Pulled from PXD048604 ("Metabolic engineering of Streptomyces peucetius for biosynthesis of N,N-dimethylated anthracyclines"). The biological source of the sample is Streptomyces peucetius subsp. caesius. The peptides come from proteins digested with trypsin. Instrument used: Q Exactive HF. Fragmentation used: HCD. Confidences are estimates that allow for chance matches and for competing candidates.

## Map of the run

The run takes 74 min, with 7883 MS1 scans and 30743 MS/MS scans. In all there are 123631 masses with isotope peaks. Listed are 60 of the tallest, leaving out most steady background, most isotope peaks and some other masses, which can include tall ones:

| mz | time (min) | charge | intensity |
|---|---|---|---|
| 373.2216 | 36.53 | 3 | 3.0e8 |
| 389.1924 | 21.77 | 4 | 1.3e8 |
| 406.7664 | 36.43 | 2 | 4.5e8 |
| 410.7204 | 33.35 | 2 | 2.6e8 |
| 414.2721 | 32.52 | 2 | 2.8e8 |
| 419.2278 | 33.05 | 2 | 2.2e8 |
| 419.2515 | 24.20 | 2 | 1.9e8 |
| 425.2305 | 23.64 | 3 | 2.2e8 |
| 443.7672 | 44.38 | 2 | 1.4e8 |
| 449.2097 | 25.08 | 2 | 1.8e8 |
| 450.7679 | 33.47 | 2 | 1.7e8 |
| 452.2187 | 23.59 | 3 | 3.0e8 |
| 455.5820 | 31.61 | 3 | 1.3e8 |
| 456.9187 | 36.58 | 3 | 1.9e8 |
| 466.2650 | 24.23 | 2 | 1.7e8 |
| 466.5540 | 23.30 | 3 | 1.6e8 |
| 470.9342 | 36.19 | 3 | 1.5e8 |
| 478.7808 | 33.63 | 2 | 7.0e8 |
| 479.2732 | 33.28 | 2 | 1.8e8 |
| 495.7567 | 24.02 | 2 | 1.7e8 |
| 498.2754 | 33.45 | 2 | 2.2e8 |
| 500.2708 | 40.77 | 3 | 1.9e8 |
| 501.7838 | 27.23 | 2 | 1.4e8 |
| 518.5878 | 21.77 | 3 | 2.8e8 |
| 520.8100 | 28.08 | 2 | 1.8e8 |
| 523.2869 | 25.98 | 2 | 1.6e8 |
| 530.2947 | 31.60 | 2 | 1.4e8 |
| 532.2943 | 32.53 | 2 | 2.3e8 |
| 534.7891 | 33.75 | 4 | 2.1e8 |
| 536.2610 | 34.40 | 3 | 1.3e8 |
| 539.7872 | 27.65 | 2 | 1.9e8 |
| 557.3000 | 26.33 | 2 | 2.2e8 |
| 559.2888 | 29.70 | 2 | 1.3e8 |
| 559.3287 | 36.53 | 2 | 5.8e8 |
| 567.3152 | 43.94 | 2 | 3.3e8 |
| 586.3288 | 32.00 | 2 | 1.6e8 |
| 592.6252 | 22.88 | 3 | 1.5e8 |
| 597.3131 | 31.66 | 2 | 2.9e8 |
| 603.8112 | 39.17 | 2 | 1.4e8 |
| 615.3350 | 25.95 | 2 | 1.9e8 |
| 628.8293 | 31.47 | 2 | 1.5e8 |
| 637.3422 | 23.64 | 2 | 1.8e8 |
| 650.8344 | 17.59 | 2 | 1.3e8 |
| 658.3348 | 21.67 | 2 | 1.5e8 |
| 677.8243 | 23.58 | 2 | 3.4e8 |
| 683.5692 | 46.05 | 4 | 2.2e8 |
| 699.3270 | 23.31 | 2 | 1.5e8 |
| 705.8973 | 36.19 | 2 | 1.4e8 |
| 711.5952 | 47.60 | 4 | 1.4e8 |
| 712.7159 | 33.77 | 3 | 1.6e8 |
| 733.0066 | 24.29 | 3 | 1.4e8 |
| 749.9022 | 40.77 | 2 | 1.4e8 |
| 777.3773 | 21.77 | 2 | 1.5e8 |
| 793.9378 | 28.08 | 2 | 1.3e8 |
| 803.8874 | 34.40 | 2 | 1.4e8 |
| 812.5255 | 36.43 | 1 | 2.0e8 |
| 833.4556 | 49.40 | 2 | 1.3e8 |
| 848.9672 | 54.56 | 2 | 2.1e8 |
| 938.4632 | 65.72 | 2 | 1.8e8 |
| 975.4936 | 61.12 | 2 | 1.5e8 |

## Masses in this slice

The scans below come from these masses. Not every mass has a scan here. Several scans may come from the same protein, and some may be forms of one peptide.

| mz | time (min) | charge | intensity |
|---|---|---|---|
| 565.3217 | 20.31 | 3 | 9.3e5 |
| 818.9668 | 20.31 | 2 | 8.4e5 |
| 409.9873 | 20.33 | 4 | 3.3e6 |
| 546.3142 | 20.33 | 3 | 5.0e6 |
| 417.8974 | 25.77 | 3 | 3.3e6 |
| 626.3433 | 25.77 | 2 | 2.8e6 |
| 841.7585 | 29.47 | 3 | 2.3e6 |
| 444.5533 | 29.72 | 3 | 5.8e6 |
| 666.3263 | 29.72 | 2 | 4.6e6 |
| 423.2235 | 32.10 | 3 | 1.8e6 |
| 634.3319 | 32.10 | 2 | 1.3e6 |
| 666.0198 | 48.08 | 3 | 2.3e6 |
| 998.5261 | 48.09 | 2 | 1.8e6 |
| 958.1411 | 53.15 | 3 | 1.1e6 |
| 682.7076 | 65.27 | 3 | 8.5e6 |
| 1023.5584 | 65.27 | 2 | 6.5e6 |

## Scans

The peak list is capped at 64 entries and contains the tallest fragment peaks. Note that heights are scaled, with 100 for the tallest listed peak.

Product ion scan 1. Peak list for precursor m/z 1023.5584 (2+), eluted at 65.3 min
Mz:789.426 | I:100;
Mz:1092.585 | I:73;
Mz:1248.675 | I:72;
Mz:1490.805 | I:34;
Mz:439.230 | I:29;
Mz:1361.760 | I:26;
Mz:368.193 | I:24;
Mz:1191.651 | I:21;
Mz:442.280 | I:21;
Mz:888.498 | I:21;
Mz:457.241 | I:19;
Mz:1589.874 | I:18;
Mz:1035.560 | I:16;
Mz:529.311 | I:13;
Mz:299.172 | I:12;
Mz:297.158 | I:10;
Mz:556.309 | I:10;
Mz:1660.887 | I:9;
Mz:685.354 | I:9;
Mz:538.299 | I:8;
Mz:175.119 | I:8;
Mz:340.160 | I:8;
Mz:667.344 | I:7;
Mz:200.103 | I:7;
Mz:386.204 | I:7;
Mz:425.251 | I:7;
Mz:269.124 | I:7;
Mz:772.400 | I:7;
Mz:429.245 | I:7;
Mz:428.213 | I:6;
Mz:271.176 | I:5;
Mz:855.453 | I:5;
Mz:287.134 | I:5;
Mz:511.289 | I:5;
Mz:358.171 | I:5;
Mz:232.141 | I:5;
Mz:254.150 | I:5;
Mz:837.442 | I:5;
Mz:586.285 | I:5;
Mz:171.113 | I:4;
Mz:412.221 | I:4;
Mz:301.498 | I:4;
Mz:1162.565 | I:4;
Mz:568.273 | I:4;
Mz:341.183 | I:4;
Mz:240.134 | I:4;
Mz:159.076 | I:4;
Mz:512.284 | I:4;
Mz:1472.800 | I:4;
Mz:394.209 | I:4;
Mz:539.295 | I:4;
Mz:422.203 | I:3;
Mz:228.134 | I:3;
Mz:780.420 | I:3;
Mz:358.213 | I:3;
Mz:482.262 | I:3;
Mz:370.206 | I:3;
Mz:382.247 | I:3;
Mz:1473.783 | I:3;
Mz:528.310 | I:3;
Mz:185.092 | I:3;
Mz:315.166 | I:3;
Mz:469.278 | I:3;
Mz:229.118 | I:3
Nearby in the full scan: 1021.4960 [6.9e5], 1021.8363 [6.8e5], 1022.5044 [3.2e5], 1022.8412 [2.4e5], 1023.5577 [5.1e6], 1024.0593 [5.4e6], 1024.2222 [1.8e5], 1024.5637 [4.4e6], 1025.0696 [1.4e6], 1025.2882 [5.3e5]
Fragment ions:
m/z 175.119: y1
m/z 232.141: y2
m/z 442.280: y4
m/z 529.311: y5
m/z 789.426: y7
m/z 888.498: y8
m/z 1035.560: y9
m/z 1092.585: y10
m/z 1191.651: y11
m/z 1248.675: y12
m/z 1361.760: y13
m/z 1490.805: y14
m/z 1589.874: y15
m/z 159.076: b2
m/z 315.166: b4
m/z 386.204: b5
m/z 457.241: b6
m/z 556.309: b7
m/z 685.354: b8
m/z 855.453: b10
m/z 425.251: y4-NH3
m/z 512.284: y5-NH3
m/z 772.400: y7-NH3
m/z 1472.800: y14-H2O
m/z 1473.783: y14-NH3
m/z 240.134: b3-H2O
m/z 297.158: b4-H2O
m/z 368.193: b5-H2O
m/z 439.230: b6-H2O
m/z 538.299: b7-H2O
m/z 667.344: b8-H2O
m/z 780.420: b9-H2O
m/z 837.442: b10-H2O
m/z 429.245: a6
m/z 171.113: int(AV)
m/z 185.092: int(SP)
m/z 200.103: int(GAA)
m/z 228.134: int(AVG)
m/z 229.118: int(VE)
m/z 299.172: int(AVGA)
Interpretation: SAVGAAVELGVGFVPYSPLGR
Match probability: 0.99
Could also be: none close

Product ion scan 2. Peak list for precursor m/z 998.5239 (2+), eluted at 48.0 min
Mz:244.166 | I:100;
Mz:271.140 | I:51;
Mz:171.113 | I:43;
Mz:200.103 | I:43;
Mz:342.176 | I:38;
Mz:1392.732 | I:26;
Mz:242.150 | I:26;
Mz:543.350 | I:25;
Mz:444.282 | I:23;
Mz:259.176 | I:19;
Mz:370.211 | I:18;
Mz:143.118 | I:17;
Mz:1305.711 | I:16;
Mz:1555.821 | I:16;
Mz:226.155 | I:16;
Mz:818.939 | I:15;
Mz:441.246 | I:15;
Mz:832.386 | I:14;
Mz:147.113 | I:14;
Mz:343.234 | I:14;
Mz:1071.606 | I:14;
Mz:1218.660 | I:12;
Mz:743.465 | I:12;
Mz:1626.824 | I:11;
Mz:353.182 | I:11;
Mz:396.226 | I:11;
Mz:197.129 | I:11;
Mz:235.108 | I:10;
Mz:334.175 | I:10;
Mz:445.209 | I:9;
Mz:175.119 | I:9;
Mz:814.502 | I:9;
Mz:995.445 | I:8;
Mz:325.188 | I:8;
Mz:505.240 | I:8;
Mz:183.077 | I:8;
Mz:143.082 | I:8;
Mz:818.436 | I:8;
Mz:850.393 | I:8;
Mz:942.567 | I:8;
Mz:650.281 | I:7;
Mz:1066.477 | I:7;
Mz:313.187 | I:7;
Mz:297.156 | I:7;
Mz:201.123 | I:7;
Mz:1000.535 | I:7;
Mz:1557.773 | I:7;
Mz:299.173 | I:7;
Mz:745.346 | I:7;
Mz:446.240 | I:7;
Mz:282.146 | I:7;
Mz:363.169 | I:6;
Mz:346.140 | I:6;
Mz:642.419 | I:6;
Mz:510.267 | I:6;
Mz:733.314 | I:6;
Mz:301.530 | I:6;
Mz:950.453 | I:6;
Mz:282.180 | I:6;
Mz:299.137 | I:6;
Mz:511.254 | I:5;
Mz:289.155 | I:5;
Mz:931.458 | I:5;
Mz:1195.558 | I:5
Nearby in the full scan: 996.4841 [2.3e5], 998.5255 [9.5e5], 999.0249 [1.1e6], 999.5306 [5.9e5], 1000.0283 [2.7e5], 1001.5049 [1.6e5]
Fragment ions:
m/z 147.113: y1
m/z 244.166: y2
m/z 343.234: y3
m/z 444.282: y4
m/z 543.350: y5
m/z 642.419: y6
m/z 743.465: y7
m/z 814.502: y8
m/z 942.567: y9
m/z 1071.606: y10
m/z 1305.711: y12
m/z 1392.732: y13
m/z 1626.824: y15
m/z 171.113: b2
m/z 242.150: b3
m/z 370.211: b4
m/z 441.246: b5
m/z 226.155: y2-H2O
m/z 353.182: b4-NH3
m/z 143.118: a2
m/z 143.082: int(AA)
m/z 197.129: int(VP)
m/z 200.103: int(AQ)
m/z 201.123: int(TV)
m/z 235.108: int(AY)
m/z 271.140: int(AAQ)
m/z 342.176: int(AAQA)
m/z 363.169: int(QAY)
Interpretation: VAAQAYSSFEQATVVTVPK
Match probability: 0.99
Could also be: none close

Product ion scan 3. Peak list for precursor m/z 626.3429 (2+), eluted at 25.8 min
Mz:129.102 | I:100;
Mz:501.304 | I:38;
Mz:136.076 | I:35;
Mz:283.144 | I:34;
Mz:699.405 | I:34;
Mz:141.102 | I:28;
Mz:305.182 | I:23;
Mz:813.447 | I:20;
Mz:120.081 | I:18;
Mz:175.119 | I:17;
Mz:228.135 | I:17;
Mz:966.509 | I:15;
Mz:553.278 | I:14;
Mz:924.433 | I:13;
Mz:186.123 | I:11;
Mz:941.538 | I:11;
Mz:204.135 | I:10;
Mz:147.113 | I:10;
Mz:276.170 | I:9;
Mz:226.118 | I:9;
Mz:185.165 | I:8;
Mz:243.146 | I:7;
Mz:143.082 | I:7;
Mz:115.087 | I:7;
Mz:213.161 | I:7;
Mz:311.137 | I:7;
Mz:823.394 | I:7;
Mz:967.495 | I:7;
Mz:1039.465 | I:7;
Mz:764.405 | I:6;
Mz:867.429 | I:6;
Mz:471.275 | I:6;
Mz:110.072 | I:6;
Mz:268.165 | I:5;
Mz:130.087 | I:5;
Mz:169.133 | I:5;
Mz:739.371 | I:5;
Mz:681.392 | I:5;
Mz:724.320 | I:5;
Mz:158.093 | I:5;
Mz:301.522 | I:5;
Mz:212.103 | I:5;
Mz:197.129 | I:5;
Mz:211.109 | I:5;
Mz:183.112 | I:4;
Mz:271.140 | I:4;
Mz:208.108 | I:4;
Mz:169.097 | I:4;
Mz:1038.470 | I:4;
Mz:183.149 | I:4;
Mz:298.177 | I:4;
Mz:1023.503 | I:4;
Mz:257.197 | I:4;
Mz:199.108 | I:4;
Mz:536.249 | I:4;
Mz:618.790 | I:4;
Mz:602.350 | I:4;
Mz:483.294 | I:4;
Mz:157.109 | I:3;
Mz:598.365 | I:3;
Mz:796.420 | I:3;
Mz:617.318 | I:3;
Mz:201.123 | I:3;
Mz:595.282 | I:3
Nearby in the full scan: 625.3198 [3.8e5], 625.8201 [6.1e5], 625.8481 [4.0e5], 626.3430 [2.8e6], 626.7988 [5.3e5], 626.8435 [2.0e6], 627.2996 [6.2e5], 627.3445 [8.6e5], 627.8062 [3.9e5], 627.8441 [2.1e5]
Fragment ions:
m/z 147.113: y1
m/z 204.135: y2
m/z 305.182: y3
m/z 501.304: y5
m/z 602.350: y6
m/z 699.405: y7
m/z 813.447: y8
m/z 941.538: y9
m/z 471.275: y9^2+
m/z 311.137: b2
m/z 553.278: b4
m/z 129.102: y1-H2O
m/z 130.087: y1-NH3
m/z 186.123: y2-H2O
m/z 483.294: y5-H2O
m/z 681.392: y7-H2O
m/z 796.420: y8-NH3
m/z 536.249: b4-NH3
m/z 283.144: a2
m/z 169.133: int(PV-CO)
m/z 183.112: int(VT-H2O)
m/z 197.129: int(PV)
m/z 199.108: int(PT)
m/z 201.123: int(VT)
m/z 212.103: int(NP)
m/z 243.146: int(KN)
m/z 276.170: int(FK)
m/z 298.177: int(TPV)
m/z 120.081: Imm-F
m/z 136.076: Imm-Y
Interpretation: YFKNPTPVTGK
Match probability: 0.99
Could also be: none close

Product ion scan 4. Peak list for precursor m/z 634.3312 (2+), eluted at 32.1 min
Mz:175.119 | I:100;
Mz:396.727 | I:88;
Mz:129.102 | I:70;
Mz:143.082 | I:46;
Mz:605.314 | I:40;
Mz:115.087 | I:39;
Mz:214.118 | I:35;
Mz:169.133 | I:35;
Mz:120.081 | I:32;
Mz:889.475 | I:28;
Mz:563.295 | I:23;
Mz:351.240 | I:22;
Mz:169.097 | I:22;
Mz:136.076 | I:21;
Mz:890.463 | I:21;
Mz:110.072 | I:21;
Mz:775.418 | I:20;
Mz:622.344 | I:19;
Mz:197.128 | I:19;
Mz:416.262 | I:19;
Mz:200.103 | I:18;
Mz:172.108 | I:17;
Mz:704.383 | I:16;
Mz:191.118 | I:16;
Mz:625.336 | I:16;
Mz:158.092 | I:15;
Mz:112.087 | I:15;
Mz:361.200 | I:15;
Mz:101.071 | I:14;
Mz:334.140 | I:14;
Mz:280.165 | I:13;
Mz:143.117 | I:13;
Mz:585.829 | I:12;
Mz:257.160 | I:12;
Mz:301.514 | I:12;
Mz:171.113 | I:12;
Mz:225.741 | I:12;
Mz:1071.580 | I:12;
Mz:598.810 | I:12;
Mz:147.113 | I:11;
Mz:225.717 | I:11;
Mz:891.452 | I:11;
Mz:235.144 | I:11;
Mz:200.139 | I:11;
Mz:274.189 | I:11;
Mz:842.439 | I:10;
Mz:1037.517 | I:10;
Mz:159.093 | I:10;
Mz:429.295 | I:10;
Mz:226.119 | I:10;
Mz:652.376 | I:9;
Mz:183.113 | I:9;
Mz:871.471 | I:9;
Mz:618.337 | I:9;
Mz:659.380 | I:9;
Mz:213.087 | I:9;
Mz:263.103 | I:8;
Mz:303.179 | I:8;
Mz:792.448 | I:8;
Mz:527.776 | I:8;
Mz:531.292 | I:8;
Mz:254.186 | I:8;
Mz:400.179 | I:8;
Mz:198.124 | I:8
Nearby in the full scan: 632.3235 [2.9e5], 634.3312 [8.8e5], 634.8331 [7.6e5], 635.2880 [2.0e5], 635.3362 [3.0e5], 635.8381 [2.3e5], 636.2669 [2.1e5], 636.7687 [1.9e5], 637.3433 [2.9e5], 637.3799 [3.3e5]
Fragment ions:
m/z 175.119: y1
m/z 622.344: y5
m/z 792.448: y7
m/z 396.727: y7^2+
m/z 527.776: y9^2+
m/z 563.295: y10^2+
m/z 598.810: y11^2+
m/z 143.082: b2
m/z 214.118: b3
m/z 158.092: y1-NH3
m/z 605.314: y5-NH3
m/z 704.383: y6-NH3
m/z 775.418: y7-NH3
m/z 1037.517: y9-NH3
m/z 115.087: a2
m/z 143.117: int(AV-CO)
m/z 171.113: int(AV)
m/z 263.103: int(FD)
m/z 334.140: int(AFD)
m/z 112.087: Imm-R-NH3
m/z 120.081: Imm-F
m/z 136.076: Imm-Y
Interpretation: AAAFDAVGAYRR
Match probability: 0.99
Could also be: none close

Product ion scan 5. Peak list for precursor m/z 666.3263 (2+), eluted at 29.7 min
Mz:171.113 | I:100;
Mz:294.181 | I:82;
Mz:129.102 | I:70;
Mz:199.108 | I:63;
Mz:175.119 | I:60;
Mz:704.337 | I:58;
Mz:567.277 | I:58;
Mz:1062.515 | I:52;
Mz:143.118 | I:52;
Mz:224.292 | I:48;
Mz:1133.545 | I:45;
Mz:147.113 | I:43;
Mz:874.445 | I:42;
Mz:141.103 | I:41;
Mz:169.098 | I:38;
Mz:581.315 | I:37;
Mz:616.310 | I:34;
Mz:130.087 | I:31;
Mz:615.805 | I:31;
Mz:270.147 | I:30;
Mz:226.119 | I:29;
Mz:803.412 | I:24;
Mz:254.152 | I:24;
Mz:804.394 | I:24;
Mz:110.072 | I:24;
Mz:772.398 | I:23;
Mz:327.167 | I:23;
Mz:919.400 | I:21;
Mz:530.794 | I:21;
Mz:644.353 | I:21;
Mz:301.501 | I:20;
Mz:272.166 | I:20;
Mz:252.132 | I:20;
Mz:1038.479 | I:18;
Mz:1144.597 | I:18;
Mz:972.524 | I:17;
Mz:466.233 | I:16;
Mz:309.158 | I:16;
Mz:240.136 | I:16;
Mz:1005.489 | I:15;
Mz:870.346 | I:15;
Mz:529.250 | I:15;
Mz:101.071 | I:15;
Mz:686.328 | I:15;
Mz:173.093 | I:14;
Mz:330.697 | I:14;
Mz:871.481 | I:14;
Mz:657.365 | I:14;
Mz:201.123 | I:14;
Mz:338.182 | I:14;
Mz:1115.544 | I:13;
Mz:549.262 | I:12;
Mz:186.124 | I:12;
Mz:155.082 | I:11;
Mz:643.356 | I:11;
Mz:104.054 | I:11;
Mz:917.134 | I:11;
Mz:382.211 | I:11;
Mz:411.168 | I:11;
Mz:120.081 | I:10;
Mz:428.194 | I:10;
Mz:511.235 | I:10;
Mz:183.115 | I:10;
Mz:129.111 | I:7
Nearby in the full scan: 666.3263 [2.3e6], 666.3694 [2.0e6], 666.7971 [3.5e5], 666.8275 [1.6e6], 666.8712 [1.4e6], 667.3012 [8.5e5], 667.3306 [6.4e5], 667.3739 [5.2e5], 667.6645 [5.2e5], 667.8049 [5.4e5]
Fragment ions:
m/z 147.113: y1
m/z 294.181: y2
m/z 466.233: y4
m/z 567.277: y5
m/z 704.337: y6
m/z 803.412: y7
m/z 874.445: y8
m/z 1005.489: y9
m/z 1062.515: y10
m/z 1133.545: y11
m/z 615.805: y12^2+
m/z 199.108: b2
m/z 270.147: b3
m/z 327.167: b4
m/z 529.250: b6
m/z 1038.479: b11
m/z 129.102: y1-H2O
m/z 130.087: y1-NH3
m/z 549.262: y5-H2O
m/z 686.328: y6-H2O
m/z 1115.544: y11-H2O
m/z 252.132: b3-H2O
m/z 309.158: b4-H2O
m/z 511.235: b6-H2O
m/z 171.113: a2
m/z 141.103: int(PA-CO)
m/z 169.098: int(PA)
m/z 226.119: int(PAG)
m/z 338.182: int(VHT)
m/z 104.054: Imm-M
m/z 110.072: Imm-H
m/z 120.081: Imm-F
m/z 616.310: y12^2+ M+1
Interpretation: TPAGMAVHTGDFK
Match probability: 0.99
Could also be: none close

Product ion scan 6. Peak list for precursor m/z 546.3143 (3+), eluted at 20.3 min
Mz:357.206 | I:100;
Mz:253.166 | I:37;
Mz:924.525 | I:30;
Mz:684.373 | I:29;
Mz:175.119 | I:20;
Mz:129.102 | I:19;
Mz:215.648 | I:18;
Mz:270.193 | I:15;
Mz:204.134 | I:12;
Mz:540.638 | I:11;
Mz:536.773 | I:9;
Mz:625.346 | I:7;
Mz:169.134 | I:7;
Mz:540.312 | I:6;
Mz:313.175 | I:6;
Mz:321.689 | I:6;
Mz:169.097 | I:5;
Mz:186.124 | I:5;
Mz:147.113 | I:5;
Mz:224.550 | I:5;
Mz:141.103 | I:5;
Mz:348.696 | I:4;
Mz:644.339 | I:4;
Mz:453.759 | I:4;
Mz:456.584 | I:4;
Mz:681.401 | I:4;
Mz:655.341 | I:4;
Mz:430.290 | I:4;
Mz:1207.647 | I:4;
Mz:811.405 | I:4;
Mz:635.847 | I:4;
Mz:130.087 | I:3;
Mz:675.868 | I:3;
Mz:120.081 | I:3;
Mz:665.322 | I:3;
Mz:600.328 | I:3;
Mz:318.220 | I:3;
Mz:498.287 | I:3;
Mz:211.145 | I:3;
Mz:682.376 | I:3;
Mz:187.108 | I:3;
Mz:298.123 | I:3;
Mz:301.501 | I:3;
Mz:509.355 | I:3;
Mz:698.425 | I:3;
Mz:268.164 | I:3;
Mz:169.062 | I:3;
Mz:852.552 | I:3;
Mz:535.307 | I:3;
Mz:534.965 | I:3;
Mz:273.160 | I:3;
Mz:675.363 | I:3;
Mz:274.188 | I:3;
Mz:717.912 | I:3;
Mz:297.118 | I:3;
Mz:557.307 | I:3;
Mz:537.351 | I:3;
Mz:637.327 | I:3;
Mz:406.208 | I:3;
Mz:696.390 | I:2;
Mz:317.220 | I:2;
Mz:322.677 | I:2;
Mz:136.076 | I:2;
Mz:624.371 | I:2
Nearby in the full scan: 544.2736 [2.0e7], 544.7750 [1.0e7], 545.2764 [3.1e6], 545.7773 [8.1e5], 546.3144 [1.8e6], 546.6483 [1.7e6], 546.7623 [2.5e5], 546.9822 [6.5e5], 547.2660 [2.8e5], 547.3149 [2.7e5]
Fragment ions:
m/z 175.119: y1
m/z 274.188: y2
m/z 430.290: y3
m/z 215.648: y3^2+
m/z 273.160: y4^2+
m/z 321.689: y5^2+
m/z 357.206: y6^2+
m/z 600.328: y11^2+
m/z 635.847: y12^2+
m/z 684.373: y13^2+
m/z 456.584: y13^3+
m/z 270.193: b2
m/z 537.351: b5
m/z 681.401: b7
m/z 924.525: b9
m/z 498.287: b10^2+
m/z 1207.647: b12
m/z 682.376: b13^2+
m/z 625.346: y5-NH3
m/z 313.175: y5-NH3^2+
m/z 348.696: y6-NH3^2+
m/z 811.405: y7-NH3
m/z 406.208: y7-NH3^2+
m/z 675.363: y13-H2O^2+
m/z 675.868: y13-NH3^2+
m/z 253.166: b2-NH3
m/z 453.759: b9-H2O^2+
m/z 509.355: a5
m/z 540.312: prec-H2O^3+
m/z 540.638: prec-NH3^3+
m/z 141.103: int(PA-CO)
m/z 169.097: int(PA)
m/z 186.124: int(GK)
m/z 187.108: int(VS)
m/z 268.164: int(PAV)
Interpretation: LRPAVSGKDAPDRVR
Match probability: 0.99
Could also be: none close

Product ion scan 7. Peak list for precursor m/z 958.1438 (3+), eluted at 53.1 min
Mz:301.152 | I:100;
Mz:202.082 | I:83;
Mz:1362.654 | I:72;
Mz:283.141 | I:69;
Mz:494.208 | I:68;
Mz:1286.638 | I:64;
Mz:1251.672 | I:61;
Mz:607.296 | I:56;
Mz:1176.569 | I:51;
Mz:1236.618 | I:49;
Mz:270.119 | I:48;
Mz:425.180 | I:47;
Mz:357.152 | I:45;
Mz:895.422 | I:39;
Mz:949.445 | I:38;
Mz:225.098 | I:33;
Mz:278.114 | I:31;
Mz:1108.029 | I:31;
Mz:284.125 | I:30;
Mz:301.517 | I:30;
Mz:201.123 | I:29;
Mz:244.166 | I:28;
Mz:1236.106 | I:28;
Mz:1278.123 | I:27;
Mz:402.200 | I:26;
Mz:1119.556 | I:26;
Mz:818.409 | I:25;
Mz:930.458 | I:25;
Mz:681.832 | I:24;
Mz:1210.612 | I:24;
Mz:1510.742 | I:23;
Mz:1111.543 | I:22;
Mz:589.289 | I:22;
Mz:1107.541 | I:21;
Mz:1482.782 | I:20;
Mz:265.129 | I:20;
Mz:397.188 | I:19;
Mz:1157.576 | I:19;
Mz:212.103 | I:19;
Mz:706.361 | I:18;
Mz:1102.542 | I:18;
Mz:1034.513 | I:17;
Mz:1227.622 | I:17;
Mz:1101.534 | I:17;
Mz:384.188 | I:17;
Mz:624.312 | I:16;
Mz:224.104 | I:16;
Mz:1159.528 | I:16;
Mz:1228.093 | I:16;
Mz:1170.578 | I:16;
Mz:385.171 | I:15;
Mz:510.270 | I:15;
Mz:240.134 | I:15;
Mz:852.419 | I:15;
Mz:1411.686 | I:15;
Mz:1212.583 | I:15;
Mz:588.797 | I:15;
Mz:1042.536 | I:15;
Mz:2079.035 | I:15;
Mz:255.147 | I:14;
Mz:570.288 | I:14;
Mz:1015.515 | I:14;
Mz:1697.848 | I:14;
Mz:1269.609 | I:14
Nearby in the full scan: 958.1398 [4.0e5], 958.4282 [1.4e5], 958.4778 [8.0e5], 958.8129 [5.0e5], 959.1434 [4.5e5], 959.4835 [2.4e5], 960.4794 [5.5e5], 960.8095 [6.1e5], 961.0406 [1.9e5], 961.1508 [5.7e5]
Fragment ions:
m/z 270.119: y2
m/z 357.152: y3
m/z 494.208: y4
m/z 607.296: y5
m/z 706.361: y6
m/z 949.445: y8
m/z 1119.556: y10
m/z 1176.569: y11
m/z 588.797: y11^2+
m/z 1362.654: y12
m/z 681.832: y12^2+
m/z 1107.541: y20^2+
m/z 1236.106: y23^2+
m/z 1286.638: y24^2+
m/z 202.082: b2
m/z 301.152: b3
m/z 402.200: b4
m/z 1015.515: b10
m/z 1411.686: b14
m/z 1510.742: b15
m/z 589.289: y5-H2O
m/z 1101.534: y10-H2O
m/z 1102.542: y10-NH3
m/z 1159.528: y11-NH3
m/z 1034.513: y19-NH3^2+
m/z 1278.123: y24-NH3^2+
m/z 283.141: b3-H2O
m/z 284.125: b3-NH3
m/z 384.188: b4-H2O
m/z 385.171: b4-NH3
m/z 201.123: int(VT)
m/z 212.103: int(PN)
m/z 225.098: int(HS)
Interpretation: NSVTGTVEARPNNAVWGGLNEVLHSHN
Match probability: 0.99
Could also be: none close

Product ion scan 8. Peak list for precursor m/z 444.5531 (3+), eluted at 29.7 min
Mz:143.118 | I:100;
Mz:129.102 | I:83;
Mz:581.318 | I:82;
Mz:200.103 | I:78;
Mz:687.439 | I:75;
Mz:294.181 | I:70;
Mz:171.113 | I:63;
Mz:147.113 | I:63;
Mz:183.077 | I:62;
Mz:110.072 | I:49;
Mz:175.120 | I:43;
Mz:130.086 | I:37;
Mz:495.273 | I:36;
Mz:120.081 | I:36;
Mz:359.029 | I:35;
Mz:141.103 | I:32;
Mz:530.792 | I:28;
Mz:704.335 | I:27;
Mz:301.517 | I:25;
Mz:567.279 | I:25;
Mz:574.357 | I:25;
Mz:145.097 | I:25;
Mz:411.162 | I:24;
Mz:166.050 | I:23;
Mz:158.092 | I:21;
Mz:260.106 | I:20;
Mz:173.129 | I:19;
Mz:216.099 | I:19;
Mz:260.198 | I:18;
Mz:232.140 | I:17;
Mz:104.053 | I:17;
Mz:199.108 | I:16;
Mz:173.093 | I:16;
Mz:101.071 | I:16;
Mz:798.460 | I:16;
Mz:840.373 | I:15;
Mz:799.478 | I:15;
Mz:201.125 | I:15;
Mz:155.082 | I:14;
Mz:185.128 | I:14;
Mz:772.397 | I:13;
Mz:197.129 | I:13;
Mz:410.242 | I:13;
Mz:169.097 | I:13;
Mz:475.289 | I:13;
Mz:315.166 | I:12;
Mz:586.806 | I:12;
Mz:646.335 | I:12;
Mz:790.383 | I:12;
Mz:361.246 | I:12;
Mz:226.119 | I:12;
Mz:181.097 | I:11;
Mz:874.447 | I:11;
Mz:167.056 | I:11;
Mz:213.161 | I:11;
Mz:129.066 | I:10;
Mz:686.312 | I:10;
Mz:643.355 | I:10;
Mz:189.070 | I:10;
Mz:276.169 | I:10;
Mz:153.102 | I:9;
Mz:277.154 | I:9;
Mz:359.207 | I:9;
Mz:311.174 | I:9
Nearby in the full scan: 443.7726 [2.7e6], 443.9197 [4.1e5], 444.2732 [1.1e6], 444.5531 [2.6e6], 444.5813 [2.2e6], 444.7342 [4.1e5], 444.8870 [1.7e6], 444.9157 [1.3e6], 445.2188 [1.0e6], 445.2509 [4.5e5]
The same neutral mass as scan 5, at another charge and at about the same time. Recurring here: that scan's b2, y1, y2, y5, y6 and y8.
Fragment ions:
m/z 147.113: y1
m/z 294.181: y2
m/z 567.279: y5
m/z 704.335: y6
m/z 874.447: y8
m/z 199.108: b2
m/z 129.102: y1-H2O
m/z 130.086: y1-NH3
m/z 276.169: y2-H2O
m/z 277.154: y2-NH3
m/z 181.097: b2-H2O
m/z 171.113: a2
m/z 226.119: int(PAG)
m/z 260.106: int(AGM)
m/z 411.162: int(HTGD)
m/z 104.053: Imm-M
m/z 110.072: Imm-H
m/z 120.081: Imm-F
Interpretation: TPAGMAVHTGDFK
Match probability: 0.99
Could also be: none close
Looks chimeric with: AQLVNTLK, 2+, precursor 443.77. Ions: b2 200.103, y2 260.198, y3 361.246, y4 475.289, y5 574.357, y6 687.439

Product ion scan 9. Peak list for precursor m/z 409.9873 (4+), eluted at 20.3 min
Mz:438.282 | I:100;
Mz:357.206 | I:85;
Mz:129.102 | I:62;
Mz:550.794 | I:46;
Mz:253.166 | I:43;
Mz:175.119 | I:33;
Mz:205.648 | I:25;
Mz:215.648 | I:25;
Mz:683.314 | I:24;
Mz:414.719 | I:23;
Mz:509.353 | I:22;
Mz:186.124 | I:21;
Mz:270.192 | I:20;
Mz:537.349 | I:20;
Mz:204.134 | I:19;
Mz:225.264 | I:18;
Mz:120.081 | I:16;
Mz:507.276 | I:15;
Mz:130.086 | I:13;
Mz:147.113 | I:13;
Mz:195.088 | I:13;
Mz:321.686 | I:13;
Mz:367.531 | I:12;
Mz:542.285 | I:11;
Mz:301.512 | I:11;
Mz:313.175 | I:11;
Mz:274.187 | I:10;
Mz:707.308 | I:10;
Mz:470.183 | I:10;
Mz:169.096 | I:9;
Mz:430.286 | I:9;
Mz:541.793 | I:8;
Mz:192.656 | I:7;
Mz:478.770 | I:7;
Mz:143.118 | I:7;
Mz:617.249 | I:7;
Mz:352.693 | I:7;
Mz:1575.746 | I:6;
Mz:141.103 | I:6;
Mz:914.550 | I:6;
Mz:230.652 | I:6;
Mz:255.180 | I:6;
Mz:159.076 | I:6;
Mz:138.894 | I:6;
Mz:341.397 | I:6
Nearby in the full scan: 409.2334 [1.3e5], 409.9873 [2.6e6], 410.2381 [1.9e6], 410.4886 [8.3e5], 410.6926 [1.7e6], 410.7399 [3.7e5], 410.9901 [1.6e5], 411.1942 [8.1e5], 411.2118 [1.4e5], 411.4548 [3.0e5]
The same neutral mass as scan 6, in a different charge state and at about the same time. Recurring here: that scan's b2, b5, y1, y2, y3, y3^2+, y5^2+ and y6^2+.
Fragment ions:
m/z 175.119: y1
m/z 274.187: y2
m/z 430.286: y3
m/z 215.648: y3^2+
m/z 321.686: y5^2+
m/z 357.206: y6^2+
m/z 414.719: y7^2+
m/z 478.770: y8^2+
m/z 507.276: y9^2+
m/z 550.794: y10^2+
m/z 367.531: y10^3+
m/z 270.192: b2
m/z 438.282: b4
m/z 537.349: b5
m/z 313.175: y5-NH3^2+
m/z 541.793: y10-H2O^2+
m/z 542.285: y10-NH3^2+
m/z 253.166: b2-NH3
m/z 509.353: a5
m/z 141.103: int(PA-CO)
m/z 169.096: int(PA)
m/z 186.124: int(GK)
Interpretation: LRPAVSGKDAPDRVR
Match probability: 0.99
Could also be: none close

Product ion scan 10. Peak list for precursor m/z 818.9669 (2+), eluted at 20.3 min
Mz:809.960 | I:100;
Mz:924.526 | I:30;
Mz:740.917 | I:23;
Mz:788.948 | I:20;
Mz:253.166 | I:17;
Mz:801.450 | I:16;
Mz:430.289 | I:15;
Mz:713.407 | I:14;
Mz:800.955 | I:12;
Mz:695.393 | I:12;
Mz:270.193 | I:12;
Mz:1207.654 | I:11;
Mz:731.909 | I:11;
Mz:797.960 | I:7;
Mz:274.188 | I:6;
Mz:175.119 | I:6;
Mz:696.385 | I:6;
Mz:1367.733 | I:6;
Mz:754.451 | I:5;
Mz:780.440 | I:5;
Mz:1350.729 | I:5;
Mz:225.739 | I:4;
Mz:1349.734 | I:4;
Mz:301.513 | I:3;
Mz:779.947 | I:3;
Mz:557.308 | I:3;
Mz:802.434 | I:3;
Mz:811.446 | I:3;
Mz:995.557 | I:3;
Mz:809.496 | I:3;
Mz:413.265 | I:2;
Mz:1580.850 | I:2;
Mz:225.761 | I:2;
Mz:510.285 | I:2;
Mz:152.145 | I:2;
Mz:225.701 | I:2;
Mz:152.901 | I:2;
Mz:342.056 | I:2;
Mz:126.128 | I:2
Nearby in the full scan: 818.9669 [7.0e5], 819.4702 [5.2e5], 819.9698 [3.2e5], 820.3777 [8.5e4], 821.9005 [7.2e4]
Same neutral mass as scan 9, in a different charge state and at about the same time. The peaks in common include scan 9's b2, y1, y2 and y3.
Fragment ions:
m/z 175.119: y1
m/z 274.188: y2
m/z 430.289: y3
m/z 713.407: y6
m/z 1367.733: y13
m/z 270.193: b2
m/z 809.496: b8
m/z 924.526: b9
m/z 995.557: b10
m/z 1207.654: b12
m/z 731.909: b14^2+
m/z 413.265: y3-NH3
m/z 695.393: y6-H2O
m/z 696.385: y6-NH3
m/z 1349.734: y13-H2O
m/z 1350.729: y13-NH3
m/z 253.166: b2-NH3
m/z 809.960: prec-H2O^2+
Interpretation: LRPAVSGKDAPDRVR
Match probability: 0.99
Could also be: none close

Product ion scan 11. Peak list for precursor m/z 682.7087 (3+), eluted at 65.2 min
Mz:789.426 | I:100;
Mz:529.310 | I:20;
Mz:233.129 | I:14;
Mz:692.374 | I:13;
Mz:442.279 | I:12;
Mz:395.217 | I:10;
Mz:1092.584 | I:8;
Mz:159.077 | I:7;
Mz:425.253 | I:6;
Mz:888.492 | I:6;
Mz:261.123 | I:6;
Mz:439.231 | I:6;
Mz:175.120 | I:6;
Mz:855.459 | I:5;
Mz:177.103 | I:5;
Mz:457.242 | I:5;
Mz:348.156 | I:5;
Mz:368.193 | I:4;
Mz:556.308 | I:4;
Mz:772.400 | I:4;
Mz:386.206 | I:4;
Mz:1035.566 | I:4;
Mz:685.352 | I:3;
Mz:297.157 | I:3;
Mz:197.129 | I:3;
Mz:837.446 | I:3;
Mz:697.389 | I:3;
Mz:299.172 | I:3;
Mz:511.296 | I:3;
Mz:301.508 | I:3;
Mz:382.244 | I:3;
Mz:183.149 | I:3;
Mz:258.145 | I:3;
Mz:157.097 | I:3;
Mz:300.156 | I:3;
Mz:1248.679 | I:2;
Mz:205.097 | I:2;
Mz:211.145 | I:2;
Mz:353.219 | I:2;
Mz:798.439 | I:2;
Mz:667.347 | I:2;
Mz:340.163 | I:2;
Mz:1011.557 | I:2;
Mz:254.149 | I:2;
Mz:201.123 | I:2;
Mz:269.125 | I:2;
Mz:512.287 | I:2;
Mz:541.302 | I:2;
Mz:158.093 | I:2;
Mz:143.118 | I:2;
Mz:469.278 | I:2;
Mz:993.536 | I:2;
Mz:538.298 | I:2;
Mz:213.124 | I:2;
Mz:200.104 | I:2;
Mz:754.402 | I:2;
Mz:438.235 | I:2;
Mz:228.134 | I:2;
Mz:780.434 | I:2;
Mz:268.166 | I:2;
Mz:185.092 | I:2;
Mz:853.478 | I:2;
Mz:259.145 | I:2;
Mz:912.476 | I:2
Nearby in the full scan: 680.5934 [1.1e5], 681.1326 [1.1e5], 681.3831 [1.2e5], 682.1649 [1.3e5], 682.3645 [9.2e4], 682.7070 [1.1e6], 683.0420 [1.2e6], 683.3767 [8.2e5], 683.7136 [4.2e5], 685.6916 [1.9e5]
Same neutral mass as scan 1, at another charge and at about the same time. Recurring here: scan 1's y1, y4, y5, y7, y8, y9, y10 and y12.
Fragment ions:
m/z 175.120: y1
m/z 442.279: y4
m/z 529.310: y5
m/z 692.374: y6
m/z 789.426: y7
m/z 395.217: y7^2+
m/z 888.492: y8
m/z 1035.566: y9
m/z 1092.584: y10
m/z 1248.679: y12
m/z 159.077: b2
m/z 258.145: b3
m/z 386.206: b5
m/z 457.242: b6
m/z 556.308: b7
m/z 685.352: b8
m/z 798.439: b9
m/z 855.459: b10
m/z 1011.557: b12
m/z 158.093: y1-NH3
m/z 425.253: y4-NH3
m/z 511.296: y5-H2O
m/z 512.287: y5-NH3
m/z 772.400: y7-NH3
m/z 297.157: b4-H2O
m/z 368.193: b5-H2O
m/z 439.231: b6-H2O
m/z 538.298: b7-H2O
m/z 667.347: b8-H2O
m/z 780.434: b9-H2O
m/z 837.446: b10-H2O
m/z 993.536: b12-H2O
m/z 157.097: int(VG)
m/z 177.103: int(GF-CO)
m/z 183.149: int(PL-CO)
m/z 185.092: int(SP)
m/z 197.129: int(VP)
m/z 200.104: int(GAA)
m/z 205.097: int(GF)
m/z 211.145: int(PL)
m/z 228.134: int(AVG)
m/z 233.129: int(PY-CO)
m/z 261.123: int(PY)
m/z 268.166: int(PLG)
m/z 299.172: int(AVGA)
m/z 300.156: int(AVE)
m/z 348.156: int(PYS)
Interpretation: SAVGAAVELGVGFVPYSPLGR
Match probability: 0.99
Could also be: none close

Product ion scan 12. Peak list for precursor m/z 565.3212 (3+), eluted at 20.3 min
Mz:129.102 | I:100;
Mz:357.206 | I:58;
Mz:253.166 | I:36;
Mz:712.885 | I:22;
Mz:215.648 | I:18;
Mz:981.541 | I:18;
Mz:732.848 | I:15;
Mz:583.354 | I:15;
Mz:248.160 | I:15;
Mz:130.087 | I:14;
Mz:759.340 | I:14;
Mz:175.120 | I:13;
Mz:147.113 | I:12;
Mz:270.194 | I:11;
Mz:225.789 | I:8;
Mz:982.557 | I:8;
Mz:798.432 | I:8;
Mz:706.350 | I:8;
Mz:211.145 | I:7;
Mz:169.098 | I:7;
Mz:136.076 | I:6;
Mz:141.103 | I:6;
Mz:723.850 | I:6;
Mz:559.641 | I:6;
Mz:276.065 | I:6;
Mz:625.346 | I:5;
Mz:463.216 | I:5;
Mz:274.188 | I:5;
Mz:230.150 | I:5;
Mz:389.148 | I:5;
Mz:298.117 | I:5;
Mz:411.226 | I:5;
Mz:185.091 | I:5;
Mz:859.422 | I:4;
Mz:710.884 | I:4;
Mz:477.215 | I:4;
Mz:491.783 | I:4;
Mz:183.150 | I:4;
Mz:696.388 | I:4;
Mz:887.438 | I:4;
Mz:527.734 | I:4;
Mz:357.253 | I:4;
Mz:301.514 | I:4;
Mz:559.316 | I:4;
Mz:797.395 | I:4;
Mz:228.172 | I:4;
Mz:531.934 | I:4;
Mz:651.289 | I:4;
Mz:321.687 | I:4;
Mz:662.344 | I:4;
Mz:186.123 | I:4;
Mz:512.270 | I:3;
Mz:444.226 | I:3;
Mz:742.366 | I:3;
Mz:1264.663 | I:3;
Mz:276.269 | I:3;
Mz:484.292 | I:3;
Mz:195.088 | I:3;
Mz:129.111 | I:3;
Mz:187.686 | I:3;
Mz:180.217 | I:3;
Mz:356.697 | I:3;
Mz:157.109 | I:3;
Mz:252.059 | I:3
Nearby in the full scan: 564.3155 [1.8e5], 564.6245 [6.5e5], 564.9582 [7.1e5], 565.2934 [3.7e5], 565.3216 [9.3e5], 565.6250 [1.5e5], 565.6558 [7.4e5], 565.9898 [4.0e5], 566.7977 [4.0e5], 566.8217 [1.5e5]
Fragment ions:
m/z 175.120: y1
m/z 274.188: y2
m/z 215.648: y3^2+
m/z 321.687: y5^2+
m/z 357.206: y6^2+
m/z 712.885: y13^2+
m/z 270.194: b2
m/z 981.541: b9
m/z 1264.663: b12
m/z 710.884: b13^2+
m/z 157.109: y1-H2O
m/z 625.346: y5-NH3
m/z 696.388: y6-NH3
m/z 253.166: b2-NH3
m/z 559.316: prec-H2O^3+
m/z 559.641: prec-NH3^3+
Interpretation: LRPAVSGK(cam)DAPDRVR
Match probability: 0.30
Could also be: LRPAVSGKD(cam)APDRVR - 0.05; something unlisted - 0.65
The site of the modification is ambiguous.

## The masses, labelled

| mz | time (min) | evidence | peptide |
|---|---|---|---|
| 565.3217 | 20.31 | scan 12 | LRPAVSGK(cam)DAPDRVR (only a guess) |
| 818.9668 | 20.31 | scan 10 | LRPAVSGKDAPDRVR |
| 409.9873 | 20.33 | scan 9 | LRPAVSGKDAPDRVR |
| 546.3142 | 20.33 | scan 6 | LRPAVSGKDAPDRVR |
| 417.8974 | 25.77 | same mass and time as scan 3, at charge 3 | YFKNPTPVTGK |
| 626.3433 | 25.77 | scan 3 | YFKNPTPVTGK |
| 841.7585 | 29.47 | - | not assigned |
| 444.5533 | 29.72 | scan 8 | TPAGMAVHTGDFK |
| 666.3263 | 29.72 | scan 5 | TPAGMAVHTGDFK |
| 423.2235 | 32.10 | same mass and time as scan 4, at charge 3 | AAAFDAVGAYRR |
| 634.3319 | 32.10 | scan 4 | AAAFDAVGAYRR |
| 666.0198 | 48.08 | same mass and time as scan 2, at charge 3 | VAAQAYSSFEQATVVTVPK |
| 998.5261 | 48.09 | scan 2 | VAAQAYSSFEQATVVTVPK |
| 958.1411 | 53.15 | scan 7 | NSVTGTVEARPNNAVWGGLNEVLHSHN |
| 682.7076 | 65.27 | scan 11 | SAVGAAVELGVGFVPYSPLGR |
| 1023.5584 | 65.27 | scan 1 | SAVGAAVELGVGFVPYSPLGR |